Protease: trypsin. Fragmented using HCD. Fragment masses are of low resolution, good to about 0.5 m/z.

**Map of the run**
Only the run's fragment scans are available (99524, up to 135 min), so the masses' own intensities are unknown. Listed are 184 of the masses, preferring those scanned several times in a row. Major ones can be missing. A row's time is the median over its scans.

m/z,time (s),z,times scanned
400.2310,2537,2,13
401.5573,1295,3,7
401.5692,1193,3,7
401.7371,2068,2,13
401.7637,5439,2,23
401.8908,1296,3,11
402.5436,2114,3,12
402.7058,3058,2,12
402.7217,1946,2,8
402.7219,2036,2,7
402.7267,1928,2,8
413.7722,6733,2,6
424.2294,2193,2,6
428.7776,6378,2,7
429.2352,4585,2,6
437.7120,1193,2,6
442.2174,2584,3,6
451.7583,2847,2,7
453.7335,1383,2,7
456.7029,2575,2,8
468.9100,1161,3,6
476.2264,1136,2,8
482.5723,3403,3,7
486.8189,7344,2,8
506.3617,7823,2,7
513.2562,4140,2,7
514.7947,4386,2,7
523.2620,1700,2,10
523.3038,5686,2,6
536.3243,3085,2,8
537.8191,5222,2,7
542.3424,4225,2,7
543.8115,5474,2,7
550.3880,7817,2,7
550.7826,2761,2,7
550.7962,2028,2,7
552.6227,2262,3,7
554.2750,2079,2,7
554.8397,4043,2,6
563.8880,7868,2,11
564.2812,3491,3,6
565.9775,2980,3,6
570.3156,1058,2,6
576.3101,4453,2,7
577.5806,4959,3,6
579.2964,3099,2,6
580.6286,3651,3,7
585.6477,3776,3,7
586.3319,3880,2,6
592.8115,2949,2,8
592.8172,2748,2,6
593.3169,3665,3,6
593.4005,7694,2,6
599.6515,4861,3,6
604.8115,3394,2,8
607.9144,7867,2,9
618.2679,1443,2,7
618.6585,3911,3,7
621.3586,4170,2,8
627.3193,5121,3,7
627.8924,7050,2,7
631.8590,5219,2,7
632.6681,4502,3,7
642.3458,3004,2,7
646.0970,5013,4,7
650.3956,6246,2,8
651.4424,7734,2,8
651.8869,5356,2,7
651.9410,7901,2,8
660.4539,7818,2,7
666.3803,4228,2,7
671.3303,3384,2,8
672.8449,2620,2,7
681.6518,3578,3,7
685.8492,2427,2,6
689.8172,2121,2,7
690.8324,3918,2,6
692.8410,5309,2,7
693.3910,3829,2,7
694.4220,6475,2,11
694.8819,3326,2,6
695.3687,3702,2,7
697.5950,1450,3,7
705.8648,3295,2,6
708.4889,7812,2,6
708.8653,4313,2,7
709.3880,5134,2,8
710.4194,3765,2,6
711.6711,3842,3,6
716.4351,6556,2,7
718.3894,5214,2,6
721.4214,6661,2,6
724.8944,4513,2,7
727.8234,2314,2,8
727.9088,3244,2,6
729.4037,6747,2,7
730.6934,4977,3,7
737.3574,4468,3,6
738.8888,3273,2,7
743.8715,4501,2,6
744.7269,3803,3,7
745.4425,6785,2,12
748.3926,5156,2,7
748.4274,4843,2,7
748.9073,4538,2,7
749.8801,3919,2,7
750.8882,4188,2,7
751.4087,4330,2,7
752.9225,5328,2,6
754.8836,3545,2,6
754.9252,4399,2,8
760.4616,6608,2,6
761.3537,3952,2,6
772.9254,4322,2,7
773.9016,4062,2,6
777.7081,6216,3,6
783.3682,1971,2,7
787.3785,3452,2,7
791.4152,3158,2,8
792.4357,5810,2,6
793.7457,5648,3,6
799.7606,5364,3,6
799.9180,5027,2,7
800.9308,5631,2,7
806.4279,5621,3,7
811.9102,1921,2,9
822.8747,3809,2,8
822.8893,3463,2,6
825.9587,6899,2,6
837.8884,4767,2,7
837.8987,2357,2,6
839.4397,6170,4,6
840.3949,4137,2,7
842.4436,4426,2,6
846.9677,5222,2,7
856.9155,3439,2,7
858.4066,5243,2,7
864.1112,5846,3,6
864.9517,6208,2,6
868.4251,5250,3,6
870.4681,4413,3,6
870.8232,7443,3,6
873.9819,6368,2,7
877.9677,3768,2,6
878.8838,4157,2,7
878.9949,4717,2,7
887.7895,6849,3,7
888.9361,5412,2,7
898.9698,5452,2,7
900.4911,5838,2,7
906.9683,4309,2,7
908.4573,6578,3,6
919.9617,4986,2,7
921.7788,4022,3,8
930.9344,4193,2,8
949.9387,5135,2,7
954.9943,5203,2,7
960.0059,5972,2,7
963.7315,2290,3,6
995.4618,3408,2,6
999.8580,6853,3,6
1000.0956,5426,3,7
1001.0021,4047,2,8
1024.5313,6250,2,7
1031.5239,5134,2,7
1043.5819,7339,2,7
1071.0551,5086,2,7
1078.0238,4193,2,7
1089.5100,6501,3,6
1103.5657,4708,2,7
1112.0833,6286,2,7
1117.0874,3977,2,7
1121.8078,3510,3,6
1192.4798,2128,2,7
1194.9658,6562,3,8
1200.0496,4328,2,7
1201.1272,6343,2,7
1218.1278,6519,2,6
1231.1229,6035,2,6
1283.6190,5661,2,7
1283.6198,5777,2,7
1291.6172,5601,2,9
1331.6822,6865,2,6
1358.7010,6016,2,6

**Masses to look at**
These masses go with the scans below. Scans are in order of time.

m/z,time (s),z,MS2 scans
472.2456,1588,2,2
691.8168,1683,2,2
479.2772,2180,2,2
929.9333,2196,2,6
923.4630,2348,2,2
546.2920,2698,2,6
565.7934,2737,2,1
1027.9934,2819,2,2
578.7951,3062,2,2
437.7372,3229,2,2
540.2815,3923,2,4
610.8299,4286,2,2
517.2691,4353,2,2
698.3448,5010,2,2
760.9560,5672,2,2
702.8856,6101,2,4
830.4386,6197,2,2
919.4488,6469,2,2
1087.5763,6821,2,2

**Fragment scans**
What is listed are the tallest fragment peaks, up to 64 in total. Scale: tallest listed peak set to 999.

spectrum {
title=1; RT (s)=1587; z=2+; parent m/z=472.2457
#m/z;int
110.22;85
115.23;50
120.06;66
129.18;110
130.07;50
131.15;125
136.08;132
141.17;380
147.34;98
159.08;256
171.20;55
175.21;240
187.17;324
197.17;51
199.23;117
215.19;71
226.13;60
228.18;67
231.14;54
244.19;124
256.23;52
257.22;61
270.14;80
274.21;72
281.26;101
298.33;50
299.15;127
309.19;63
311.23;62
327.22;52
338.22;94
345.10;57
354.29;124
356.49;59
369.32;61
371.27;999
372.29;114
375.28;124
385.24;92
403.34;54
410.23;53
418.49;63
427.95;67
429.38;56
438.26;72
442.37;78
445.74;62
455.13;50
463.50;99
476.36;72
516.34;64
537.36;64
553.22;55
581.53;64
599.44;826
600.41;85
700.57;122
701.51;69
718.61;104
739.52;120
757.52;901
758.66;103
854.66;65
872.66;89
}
Best hit: ADGTEVPVR - 0.99
Fragment assignments: 175.21 (y1); 274.21 (y2); 371.27 (y3); 599.44 (y5); 700.57 (y6); 757.52 (y7); 872.66 (y8); 187.17 (b2); 244.19 (b3); 345.10 (b4); 256.23 (y2-H2O); 257.22 (y2-NH3); 354.29 (y3-NH3); 581.53 (y5-H2O); 739.52 (y7-H2O); 226.13 (b3-H2O); 327.22 (b4-H2O); 159.08 (a2); 463.50 (precursor-H2O++); 372.29 (y3 iso1); 600.41 (y5 iso1); 701.51 (y6 iso1); 758.66 (y7 iso1)

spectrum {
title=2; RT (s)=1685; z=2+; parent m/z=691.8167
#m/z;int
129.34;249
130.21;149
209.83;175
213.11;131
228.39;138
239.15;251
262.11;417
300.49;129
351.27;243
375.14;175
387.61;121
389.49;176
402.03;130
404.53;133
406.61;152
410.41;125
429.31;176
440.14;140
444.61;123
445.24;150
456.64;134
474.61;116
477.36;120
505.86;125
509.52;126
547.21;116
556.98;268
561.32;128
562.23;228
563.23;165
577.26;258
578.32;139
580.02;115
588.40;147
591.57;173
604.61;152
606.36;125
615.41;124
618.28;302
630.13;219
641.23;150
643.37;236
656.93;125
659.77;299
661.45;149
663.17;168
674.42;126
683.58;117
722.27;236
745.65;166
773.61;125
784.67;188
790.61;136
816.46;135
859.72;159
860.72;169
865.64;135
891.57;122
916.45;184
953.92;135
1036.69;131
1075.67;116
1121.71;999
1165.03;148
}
Best hit: GGM[+15.9949]PAYGDKLDDK - 0.50
Fragment assignments: 618.28 (y5); 790.61 (y7); 477.36 (y8++); 1121.71 (y10); 262.11 (y2 or b3); 561.32 (y10++ or b11++)

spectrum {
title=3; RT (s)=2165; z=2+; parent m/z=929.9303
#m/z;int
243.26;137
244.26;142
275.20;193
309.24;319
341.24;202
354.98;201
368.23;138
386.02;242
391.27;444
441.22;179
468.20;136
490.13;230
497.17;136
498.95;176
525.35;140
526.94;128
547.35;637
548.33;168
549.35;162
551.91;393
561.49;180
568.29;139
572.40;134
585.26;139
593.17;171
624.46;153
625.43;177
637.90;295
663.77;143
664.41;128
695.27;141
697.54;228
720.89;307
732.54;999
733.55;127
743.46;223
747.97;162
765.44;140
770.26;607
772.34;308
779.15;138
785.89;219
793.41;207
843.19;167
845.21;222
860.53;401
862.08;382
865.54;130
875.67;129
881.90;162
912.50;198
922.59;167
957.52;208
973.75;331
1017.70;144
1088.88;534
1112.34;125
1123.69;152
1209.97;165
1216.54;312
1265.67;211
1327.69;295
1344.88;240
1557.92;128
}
Best hit: TSNPDQQDLQGQGVSER - 0.99
Fragment assignments: 391.27 (y3); 490.13 (y4); 547.35 (y5); 732.54 (y7); 860.53 (y8); 973.75 (y9); 1088.88 (y10); 1216.54 (y11); 1344.88 (y12); 779.15 (y14++); 1327.69 (y12-NH3); 497.17 (b5-H2O); 625.43 (b6-H2O); 275.20 (a3); 743.46 (a7); 548.33 (y5 iso1); 733.55 (y7 iso1)

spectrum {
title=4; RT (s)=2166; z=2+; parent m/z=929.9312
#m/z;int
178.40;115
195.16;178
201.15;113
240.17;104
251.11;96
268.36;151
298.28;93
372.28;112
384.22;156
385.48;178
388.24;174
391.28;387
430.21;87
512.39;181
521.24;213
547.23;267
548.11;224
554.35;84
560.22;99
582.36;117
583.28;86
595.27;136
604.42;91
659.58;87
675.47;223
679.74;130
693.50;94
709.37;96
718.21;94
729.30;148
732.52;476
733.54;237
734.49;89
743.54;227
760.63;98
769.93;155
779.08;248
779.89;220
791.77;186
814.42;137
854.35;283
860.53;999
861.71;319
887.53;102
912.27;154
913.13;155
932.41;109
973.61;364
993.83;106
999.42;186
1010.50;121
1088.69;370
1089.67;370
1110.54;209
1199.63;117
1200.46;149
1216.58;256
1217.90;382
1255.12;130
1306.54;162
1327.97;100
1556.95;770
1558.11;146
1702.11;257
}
Same precursor as scan 3 and at about the same time. Shared peaks include that scan's y3, y5, y7, y8, y9, y10, y11 and y14++.
Best hit: TSNPDQQDLQGQGVSER - 0.99
Fragment assignments: 391.28 (y3); 547.23 (y5); 675.47 (y6); 732.52 (y7); 860.53 (y8); 973.61 (y9); 1088.69 (y10); 1216.58 (y11); 1556.95 (y14); 779.08 (y14++); 999.42 (b9); 1199.63 (y11-NH3); 1110.54 (b10-NH3); 372.28 (a4); 743.54 (a7); 733.54 (y7 iso1); 861.71 (y8 iso1); 1558.11 (y14 iso1)

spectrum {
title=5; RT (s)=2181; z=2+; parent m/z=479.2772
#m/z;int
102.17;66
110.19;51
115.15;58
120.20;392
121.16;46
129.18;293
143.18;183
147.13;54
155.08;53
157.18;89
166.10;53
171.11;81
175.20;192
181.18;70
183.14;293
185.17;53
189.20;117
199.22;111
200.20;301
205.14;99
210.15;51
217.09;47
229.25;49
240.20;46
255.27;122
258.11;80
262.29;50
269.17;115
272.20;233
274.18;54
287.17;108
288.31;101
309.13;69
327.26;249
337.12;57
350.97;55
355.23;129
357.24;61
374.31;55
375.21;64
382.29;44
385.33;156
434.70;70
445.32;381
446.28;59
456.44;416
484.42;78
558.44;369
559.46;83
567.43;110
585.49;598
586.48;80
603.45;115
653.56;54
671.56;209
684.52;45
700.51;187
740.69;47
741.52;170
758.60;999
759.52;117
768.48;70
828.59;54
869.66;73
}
Best hit: AQSLLAQAR - 0.99
Fragment assignments: 175.20 (y1); 374.31 (y3); 445.32 (y4); 558.44 (y5); 671.56 (y6); 758.60 (y7); 200.20 (b2); 287.17 (b3); 157.18 (y1-H2O); 229.25 (y2-NH3); 357.24 (y3-NH3); 741.52 (y7-NH3); 869.66 (y8-NH3); 183.14 (b2-NH3); 269.17 (b3-H2O); 382.29 (b4-H2O); 567.43 (b6-NH3); 684.52 (a7); 446.28 (y4 iso1); 559.46 (y5 iso1); 759.52 (y7 iso1)

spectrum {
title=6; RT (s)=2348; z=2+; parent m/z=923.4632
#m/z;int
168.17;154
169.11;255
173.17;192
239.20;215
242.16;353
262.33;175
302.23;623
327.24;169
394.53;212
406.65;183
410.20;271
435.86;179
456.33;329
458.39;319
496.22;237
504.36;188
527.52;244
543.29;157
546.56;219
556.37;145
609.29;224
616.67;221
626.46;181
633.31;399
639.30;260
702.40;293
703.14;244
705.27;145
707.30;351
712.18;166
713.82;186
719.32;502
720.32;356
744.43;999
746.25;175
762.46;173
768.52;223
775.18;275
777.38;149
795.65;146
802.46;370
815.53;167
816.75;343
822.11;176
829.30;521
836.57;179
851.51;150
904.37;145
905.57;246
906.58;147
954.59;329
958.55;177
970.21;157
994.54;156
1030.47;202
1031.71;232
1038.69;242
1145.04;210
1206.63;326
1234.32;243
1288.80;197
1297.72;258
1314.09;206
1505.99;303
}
Best hit: AVAVDTSGNESAPATQTVK - 0.75
Fragment assignments: 744.43 (y7); 815.53 (y8); 1031.71 (y10); 1505.99 (y15); 242.16 (b3); 456.33 (b5); 626.46 (b7-H2O)

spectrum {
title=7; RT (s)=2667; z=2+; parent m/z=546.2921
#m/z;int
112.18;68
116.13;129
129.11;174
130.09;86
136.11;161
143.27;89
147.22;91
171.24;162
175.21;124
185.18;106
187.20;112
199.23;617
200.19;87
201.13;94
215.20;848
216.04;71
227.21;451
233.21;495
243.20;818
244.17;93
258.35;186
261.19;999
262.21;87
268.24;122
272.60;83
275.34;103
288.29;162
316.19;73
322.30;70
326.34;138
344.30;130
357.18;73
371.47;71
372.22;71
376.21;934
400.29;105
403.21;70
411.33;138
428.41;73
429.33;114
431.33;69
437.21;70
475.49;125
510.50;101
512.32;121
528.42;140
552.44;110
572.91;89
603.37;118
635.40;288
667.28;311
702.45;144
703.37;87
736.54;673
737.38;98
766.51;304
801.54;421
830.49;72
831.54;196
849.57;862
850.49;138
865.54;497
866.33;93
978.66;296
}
Best hit: LEITC[+57.0215]VTQK - 0.99
Fragment assignments: 147.22 (y1); 275.34 (y2); 376.21 (y3); 475.49 (y4); 635.40 (y5); 736.54 (y6); 849.57 (y7); 978.66 (y8); 243.20 (b2); 129.11 (y1-H2O); 831.54 (y7-H2O); 215.20 (a2); 737.38 (y6 iso1); 850.49 (y7 iso1)

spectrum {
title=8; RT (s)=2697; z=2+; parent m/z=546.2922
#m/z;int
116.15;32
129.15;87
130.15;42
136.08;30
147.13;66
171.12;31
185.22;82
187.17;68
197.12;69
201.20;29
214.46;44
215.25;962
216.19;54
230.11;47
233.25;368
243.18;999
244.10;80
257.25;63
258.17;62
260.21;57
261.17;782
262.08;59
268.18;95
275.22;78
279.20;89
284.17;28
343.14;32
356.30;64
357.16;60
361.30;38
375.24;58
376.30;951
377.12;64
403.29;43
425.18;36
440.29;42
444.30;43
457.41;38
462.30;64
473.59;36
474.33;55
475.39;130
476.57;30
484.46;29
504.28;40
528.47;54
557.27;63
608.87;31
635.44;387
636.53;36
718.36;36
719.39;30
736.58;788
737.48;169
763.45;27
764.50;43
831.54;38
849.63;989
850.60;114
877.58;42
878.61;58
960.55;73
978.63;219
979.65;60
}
Same precursor as scan 7. Recurring here: scan 7's y1, y2, y3, y4, y5, y6, y7 and y8.
Best hit: LEITC[+57.0215]VTQK - 0.99
Fragment assignments: 147.13 (y1); 275.22 (y2); 376.30 (y3); 475.39 (y4); 635.44 (y5); 736.58 (y6); 849.63 (y7); 978.63 (y8); 243.18 (b2); 356.30 (b3); 129.15 (y1-H2O); 257.25 (y2-H2O); 718.36 (y6-H2O); 831.54 (y7-H2O); 960.55 (y8-H2O); 215.25 (a2); 377.12 (y3 iso1); 476.57 (y4 iso1); 636.53 (y5 iso1); 737.48 (y6 iso1); 850.60 (y7 iso1); 979.65 (y8 iso1)

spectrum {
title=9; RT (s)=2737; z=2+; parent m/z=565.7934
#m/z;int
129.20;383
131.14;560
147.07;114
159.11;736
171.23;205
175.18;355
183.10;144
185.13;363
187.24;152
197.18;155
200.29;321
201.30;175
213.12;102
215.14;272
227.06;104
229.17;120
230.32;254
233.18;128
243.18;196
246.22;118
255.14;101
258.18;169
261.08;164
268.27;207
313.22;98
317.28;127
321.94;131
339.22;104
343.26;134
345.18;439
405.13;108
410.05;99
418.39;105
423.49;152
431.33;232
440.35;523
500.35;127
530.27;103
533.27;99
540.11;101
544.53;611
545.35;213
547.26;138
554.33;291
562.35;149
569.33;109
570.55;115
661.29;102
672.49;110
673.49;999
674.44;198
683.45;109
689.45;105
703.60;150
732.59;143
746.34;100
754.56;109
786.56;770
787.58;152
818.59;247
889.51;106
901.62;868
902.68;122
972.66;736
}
Best hit: SAADLELNAAR - 0.99
Fragment assignments: 175.18 (y1); 246.22 (y2); 317.28 (y3); 431.33 (y4); 544.53 (y5); 673.49 (y6); 786.56 (y7); 901.62 (y8); 972.66 (y9); 159.11 (b2); 230.32 (b3); 345.18 (b4); 440.35 (b5-H2O); 569.33 (b6-H2O); 131.14 (a2); 672.49 (a7); 545.35 (y5 iso1); 674.44 (y6 iso1); 787.58 (y7 iso1); 902.68 (y8 iso1)

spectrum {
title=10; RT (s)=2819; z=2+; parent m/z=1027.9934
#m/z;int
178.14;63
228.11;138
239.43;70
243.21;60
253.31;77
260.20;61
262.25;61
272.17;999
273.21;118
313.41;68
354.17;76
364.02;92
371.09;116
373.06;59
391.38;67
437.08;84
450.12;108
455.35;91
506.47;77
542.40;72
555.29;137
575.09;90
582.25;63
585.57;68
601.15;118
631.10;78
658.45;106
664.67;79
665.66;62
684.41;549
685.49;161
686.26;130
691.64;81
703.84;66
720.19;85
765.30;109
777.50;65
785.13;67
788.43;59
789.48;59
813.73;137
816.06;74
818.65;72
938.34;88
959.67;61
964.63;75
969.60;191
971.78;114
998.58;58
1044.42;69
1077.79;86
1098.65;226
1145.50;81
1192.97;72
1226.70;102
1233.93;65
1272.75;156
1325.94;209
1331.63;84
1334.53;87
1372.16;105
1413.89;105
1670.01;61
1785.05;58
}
Best hit: LVQNM[+15.9949]QVQEGEVPAEDPR - 0.99
Fragment assignments: 272.17 (y2); 684.41 (y6); 969.60 (y9); 1098.65 (y10); 1226.70 (y11); 1325.94 (y12); 971.78 (y17++); 455.35 (b4); 1272.75 (b11); 313.41 (a3); 685.49 (y6 iso1)

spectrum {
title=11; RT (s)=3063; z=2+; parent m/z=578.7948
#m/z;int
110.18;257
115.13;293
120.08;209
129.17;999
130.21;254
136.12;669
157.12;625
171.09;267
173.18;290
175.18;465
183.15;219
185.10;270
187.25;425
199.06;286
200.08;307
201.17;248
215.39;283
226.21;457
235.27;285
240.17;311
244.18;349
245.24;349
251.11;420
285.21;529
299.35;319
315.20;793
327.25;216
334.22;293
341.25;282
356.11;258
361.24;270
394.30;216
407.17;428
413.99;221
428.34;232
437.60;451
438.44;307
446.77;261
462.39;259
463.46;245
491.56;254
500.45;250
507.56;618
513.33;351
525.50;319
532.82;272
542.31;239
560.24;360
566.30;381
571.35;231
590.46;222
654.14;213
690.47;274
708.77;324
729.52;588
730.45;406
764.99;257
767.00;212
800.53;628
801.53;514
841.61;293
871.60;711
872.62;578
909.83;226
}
Best hit: GVQAAYEYVR selected as M+1 - 0.99
Fragment assignments: 175.18 (y1); 566.30 (y4); 729.52 (y5); 800.53 (y6); 871.60 (y7); 500.45 (y8++); 157.12 (b2); 285.21 (b3); 356.11 (b4); 590.46 (b6); 129.17 (a2); 136.12 (Imm-Y)

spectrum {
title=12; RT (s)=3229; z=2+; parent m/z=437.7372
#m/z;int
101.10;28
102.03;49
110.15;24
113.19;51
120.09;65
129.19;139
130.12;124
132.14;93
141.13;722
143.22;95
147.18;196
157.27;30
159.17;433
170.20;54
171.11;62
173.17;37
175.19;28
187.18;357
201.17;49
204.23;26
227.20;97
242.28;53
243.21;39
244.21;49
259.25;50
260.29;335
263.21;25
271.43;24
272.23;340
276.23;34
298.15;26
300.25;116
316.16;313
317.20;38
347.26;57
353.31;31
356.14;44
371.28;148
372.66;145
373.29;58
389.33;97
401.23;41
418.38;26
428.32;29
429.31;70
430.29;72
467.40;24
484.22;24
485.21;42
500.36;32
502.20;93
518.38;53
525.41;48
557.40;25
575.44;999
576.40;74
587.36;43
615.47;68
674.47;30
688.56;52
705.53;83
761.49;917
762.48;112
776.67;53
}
Best hit: EGIWIEK - 0.90; or GEIWIEK - 0.05
Fragment assignments under the best match: 147.18 (y1); 276.23 (y2); 389.33 (y3); 575.44 (y4); 688.56 (y5); 187.18 (b2); 300.25 (b3); 129.19 (y1-H2O); 259.25 (y2-NH3); 371.28 (y3-H2O); 557.40 (y4-H2O); 272.23 (a3); 576.40 (y4 iso1)

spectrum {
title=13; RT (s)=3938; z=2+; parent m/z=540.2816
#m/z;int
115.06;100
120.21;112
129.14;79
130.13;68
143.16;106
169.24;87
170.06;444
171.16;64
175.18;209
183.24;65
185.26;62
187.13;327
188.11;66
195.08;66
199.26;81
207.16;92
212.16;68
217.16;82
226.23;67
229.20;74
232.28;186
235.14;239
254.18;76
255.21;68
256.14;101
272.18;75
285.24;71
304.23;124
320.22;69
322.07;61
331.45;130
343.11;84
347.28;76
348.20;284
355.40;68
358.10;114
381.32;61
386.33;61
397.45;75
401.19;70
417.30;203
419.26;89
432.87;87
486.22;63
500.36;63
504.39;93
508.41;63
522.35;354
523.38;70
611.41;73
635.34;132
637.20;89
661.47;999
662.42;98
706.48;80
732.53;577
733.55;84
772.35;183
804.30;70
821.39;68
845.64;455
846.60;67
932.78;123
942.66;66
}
Best hit: M[+15.9949]SLAPFIER - 0.99
Fragment assignments: 175.18 (y1); 304.23 (y2); 417.30 (y3); 661.47 (y5); 331.45 (y5++); 732.53 (y6); 845.64 (y7); 235.14 (b2); 348.20 (b3); 419.26 (b4); 217.16 (b2-H2O); 401.19 (b4-H2O); 207.16 (a2); 320.22 (a3); 635.34 (a6); 662.42 (y5 iso1); 733.55 (y6 iso1); 846.60 (y7 iso1)

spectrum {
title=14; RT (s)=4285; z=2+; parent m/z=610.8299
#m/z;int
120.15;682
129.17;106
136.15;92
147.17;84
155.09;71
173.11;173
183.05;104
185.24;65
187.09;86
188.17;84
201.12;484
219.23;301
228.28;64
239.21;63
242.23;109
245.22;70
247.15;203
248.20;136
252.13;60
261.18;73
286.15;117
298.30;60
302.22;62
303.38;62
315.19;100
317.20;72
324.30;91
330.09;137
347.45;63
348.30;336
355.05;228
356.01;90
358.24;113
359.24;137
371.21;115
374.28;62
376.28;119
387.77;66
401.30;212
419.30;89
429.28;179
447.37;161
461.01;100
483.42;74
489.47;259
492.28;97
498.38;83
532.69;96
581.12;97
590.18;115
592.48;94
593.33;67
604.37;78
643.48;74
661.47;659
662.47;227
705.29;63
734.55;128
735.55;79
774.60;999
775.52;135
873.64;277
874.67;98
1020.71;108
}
Best hit: EAFVLGDIQTK - 0.99
Fragment assignments: 147.17 (y1); 376.28 (y3); 489.47 (y4); 604.37 (y5); 661.47 (y6); 774.60 (y7); 387.77 (y7++); 873.64 (y8); 1020.71 (y9); 201.12 (b2); 348.30 (b3); 447.37 (b4); 129.17 (y1-H2O); 643.48 (y6-H2O); 429.28 (b4-H2O); 419.30 (a4); 120.15 (Imm-F); 662.47 (y6 iso1); 775.52 (y7 iso1); 874.67 (y8 iso1)

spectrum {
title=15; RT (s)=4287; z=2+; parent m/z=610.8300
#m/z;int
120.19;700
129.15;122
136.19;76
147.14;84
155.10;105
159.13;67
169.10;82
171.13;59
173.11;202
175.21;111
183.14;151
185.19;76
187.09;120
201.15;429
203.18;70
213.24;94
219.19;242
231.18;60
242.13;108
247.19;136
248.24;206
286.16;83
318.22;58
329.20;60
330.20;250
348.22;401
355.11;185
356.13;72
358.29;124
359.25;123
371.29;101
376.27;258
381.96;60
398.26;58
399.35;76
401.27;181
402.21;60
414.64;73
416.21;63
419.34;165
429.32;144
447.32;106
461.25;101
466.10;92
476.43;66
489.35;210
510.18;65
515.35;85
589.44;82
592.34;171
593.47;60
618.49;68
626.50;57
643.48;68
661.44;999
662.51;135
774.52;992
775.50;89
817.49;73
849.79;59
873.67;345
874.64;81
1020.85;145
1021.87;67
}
The same precursor as scan 14 and at about the same time. Shared peaks include scan 14's b3, b4, y1, y3, y4, y6, y7 and y8.
Best hit: EAFVLGDIQTK - 0.99
Fragment assignments: 147.14 (y1); 248.24 (y2); 376.27 (y3); 489.35 (y4); 661.44 (y6); 774.52 (y7); 873.67 (y8); 201.15 (b2); 348.22 (b3); 447.32 (b4); 129.15 (y1-H2O); 231.18 (y2-NH3); 358.29 (y3-H2O); 643.48 (y6-H2O); 183.14 (b2-H2O); 330.20 (b3-H2O); 429.32 (b4-H2O); 173.11 (a2); 419.34 (a4); 589.44 (a6); 817.49 (a8); 120.19 (Imm-F); 662.51 (y6 iso1); 775.50 (y7 iso1); 874.64 (y8 iso1)

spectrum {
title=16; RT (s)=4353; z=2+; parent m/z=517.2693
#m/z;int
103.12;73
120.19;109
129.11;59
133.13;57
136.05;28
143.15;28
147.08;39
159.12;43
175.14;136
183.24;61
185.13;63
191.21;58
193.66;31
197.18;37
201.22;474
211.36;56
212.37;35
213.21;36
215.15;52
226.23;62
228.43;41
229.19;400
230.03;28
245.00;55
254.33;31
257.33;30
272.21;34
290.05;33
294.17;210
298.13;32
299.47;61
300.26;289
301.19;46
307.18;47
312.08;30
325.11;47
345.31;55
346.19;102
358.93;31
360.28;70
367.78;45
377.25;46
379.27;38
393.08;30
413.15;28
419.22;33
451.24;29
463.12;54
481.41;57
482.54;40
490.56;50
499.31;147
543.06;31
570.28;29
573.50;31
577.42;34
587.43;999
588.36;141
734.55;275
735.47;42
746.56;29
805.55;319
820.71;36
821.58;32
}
Best hit: DLAFPISDR - 0.99
Fragment assignments: 175.14 (y1); 377.25 (y3); 587.43 (y5); 294.17 (y5++); 734.55 (y6); 805.55 (y7); 229.19 (b2); 300.26 (b3); 360.28 (y3-NH3); 201.22 (a2); 120.19 (Imm-F); 588.36 (y5 iso1); 735.47 (y6 iso1)

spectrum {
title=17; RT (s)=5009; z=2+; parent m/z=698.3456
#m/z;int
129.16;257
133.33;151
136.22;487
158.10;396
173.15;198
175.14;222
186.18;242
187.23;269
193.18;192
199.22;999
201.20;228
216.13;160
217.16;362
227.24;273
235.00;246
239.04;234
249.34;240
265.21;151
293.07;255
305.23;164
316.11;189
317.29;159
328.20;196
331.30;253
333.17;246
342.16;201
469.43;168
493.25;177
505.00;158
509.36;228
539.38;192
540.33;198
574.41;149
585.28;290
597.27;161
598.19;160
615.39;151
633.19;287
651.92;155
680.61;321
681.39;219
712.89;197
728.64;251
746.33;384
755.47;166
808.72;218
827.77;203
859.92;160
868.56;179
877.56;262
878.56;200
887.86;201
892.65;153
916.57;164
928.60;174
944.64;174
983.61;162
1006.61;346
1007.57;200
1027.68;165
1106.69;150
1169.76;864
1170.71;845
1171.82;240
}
Best hit: IIYEMIDEVDR - 0.99
Fragment assignments: 175.14 (y1); 746.33 (y6); 877.56 (y7); 1006.61 (y8); 1169.76 (y9); 227.24 (b2); 1106.69 (b9); 158.10 (y1-NH3); 615.39 (y5-H2O); 199.22 (a2); 633.19 (y5 or y10-H2O++); 136.22 (Imm-Y)

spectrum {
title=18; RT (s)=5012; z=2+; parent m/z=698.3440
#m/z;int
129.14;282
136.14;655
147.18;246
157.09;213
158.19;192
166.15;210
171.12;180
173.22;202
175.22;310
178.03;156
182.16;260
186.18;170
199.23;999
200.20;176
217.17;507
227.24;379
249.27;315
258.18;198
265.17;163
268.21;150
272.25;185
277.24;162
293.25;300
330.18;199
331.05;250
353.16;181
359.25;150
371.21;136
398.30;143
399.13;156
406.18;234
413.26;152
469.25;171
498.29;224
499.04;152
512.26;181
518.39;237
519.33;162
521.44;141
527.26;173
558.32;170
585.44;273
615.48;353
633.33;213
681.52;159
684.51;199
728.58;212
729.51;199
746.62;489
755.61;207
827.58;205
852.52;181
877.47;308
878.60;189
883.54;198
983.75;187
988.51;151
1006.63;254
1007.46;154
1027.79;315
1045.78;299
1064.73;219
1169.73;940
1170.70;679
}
The same precursor as scan 17 and at about the same time. Shared peaks include that scan's b2, y1, y6, y7, y8 and y9.
Best hit: IIYEMIDEVDR - 0.99
Fragment assignments: 175.22 (y1); 518.39 (y4); 633.33 (y5); 746.62 (y6); 877.47 (y7); 1006.63 (y8); 1169.73 (y9); 585.44 (y9++); 227.24 (b2); 272.25 (y2-H2O); 199.23 (a2); 136.14 (Imm-Y); 1170.70 (y9 iso1)

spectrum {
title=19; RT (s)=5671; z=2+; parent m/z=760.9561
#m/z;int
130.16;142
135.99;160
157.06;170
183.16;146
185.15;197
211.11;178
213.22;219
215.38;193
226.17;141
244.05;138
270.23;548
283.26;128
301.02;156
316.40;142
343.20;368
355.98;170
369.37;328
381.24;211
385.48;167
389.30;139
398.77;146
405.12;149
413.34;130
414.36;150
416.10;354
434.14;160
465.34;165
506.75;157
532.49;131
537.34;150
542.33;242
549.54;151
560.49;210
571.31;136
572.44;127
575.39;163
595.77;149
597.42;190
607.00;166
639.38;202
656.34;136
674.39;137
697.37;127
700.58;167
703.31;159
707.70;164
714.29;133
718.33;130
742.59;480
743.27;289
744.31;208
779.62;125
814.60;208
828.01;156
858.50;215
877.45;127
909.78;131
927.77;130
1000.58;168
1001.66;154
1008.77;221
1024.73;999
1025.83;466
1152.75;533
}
Best hit: GVLVQPLEVLGATPK - 0.99
Fragment assignments: 343.20 (y7++); 814.60 (y8); 927.77 (y9); 1024.73 (y10); 1152.75 (y11); 157.06 (b2); 270.23 (b3); 369.37 (b4); 130.16 (y1-NH3); 226.17 (y2-H2O); 1025.83 (y10 iso1)

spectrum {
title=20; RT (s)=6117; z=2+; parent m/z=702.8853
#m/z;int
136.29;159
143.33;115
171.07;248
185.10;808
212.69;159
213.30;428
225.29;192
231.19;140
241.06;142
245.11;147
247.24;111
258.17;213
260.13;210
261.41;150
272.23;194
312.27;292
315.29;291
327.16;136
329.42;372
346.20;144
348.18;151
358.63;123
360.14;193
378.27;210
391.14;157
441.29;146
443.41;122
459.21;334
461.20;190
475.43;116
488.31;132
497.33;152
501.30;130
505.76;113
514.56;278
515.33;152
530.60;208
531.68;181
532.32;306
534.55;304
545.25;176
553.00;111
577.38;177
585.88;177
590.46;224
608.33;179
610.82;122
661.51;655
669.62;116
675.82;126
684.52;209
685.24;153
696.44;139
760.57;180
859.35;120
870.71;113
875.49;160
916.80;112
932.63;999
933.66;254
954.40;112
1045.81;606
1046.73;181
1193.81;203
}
Best hit: VLFIGDVFGQPGR - 0.99
Fragment assignments: 329.42 (y3); 514.56 (y5); 661.51 (y6); 760.57 (y7); 875.49 (y8); 932.63 (y9); 1045.81 (y10); 213.30 (b2); 530.60 (b5); 312.27 (y3-NH3); 497.33 (y5-NH3); 185.10 (a2); 933.66 (y9 iso1); 1046.73 (y10 iso1)

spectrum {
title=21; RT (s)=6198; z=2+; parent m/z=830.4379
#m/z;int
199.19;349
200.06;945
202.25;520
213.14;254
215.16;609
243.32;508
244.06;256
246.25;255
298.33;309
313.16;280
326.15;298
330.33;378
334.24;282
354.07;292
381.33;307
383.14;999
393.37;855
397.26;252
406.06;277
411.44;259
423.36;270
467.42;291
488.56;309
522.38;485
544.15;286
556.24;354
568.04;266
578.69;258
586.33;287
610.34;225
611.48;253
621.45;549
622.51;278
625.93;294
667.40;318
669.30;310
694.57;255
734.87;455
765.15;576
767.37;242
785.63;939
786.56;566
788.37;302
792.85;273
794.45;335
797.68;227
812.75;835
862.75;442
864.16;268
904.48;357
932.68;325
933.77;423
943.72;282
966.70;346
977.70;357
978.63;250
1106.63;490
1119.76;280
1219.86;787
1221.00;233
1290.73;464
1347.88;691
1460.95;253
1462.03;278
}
Best hit: AQLGALEDQIVEFAR - 0.99
Fragment assignments: 246.25 (y2); 393.37 (y3); 522.38 (y4); 621.45 (y5); 862.75 (y7); 977.70 (y8); 1106.63 (y9); 1219.86 (y10); 610.34 (y10++); 1290.73 (y11); 1347.88 (y12); 1460.95 (y13); 200.06 (b2); 313.16 (b3); 423.36 (b5-H2O); 622.51 (y5 iso1); 978.63 (y8 iso1); 1221.00 (y10 iso1); 1462.03 (y13 iso1)

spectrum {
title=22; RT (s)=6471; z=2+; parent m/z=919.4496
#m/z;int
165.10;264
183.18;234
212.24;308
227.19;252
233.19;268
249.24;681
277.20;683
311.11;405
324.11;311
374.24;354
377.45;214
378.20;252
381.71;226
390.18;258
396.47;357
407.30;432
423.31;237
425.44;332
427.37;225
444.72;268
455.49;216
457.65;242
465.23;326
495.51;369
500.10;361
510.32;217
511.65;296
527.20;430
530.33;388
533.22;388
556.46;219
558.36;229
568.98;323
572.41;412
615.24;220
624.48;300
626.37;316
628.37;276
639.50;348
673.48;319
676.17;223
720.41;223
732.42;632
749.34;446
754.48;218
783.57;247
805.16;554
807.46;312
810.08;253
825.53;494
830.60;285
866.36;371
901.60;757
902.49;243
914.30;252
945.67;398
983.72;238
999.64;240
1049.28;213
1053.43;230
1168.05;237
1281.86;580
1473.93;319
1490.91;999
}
Best hit: no peptide assigned

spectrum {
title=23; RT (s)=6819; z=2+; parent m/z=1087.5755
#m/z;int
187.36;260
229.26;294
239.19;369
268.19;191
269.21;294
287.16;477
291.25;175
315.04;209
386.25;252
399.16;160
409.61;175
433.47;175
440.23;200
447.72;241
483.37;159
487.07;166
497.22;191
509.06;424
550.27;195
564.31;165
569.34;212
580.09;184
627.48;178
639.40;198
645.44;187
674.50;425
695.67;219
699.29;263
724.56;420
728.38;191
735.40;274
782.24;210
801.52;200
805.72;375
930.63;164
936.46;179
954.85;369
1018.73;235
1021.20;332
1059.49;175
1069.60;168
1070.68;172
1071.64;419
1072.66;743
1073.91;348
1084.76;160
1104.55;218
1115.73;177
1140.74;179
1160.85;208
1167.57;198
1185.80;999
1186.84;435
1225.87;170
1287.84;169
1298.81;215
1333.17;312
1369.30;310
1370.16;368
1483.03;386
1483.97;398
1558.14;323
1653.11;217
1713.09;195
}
Best hit: DAGYATILALNPDGSVNILTR - 0.90
Fragment assignments: 1071.64 (y10); 1185.80 (y11); 1370.16 (y13); 1483.03 (y14); 187.36 (b2); 805.72 (b8); 674.50 (b7-H2O); 1287.84 (a13); 1298.81 (y12 or b13-NH3); 1186.84 (y11 iso1); 1483.97 (y14 iso1)

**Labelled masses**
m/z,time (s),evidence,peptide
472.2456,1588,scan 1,ADGTEVPVR
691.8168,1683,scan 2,GGM[+15.9949]PAYGDKLDDK (only a guess)
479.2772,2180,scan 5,AQSLLAQAR
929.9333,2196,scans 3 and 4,TSNPDQQDLQGQGVSER
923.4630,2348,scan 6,AVAVDTSGNESAPATQTVK (uncertain)
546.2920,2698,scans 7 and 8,LEITC[+57.0215]VTQK
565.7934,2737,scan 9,SAADLELNAAR
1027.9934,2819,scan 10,LVQNM[+15.9949]QVQEGEVPAEDPR
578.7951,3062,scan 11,GVQAAYEYVR selected as M+1
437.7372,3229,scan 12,EGIWIEK
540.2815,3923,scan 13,M[+15.9949]SLAPFIER
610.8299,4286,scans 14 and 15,EAFVLGDIQTK
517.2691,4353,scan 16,DLAFPISDR
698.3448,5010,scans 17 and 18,IIYEMIDEVDR
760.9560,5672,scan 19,GVLVQPLEVLGATPK
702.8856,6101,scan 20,VLFIGDVFGQPGR
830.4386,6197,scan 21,AQLGALEDQIVEFAR
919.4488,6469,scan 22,not assigned
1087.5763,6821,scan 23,DAGYATILALNPDGSVNILTR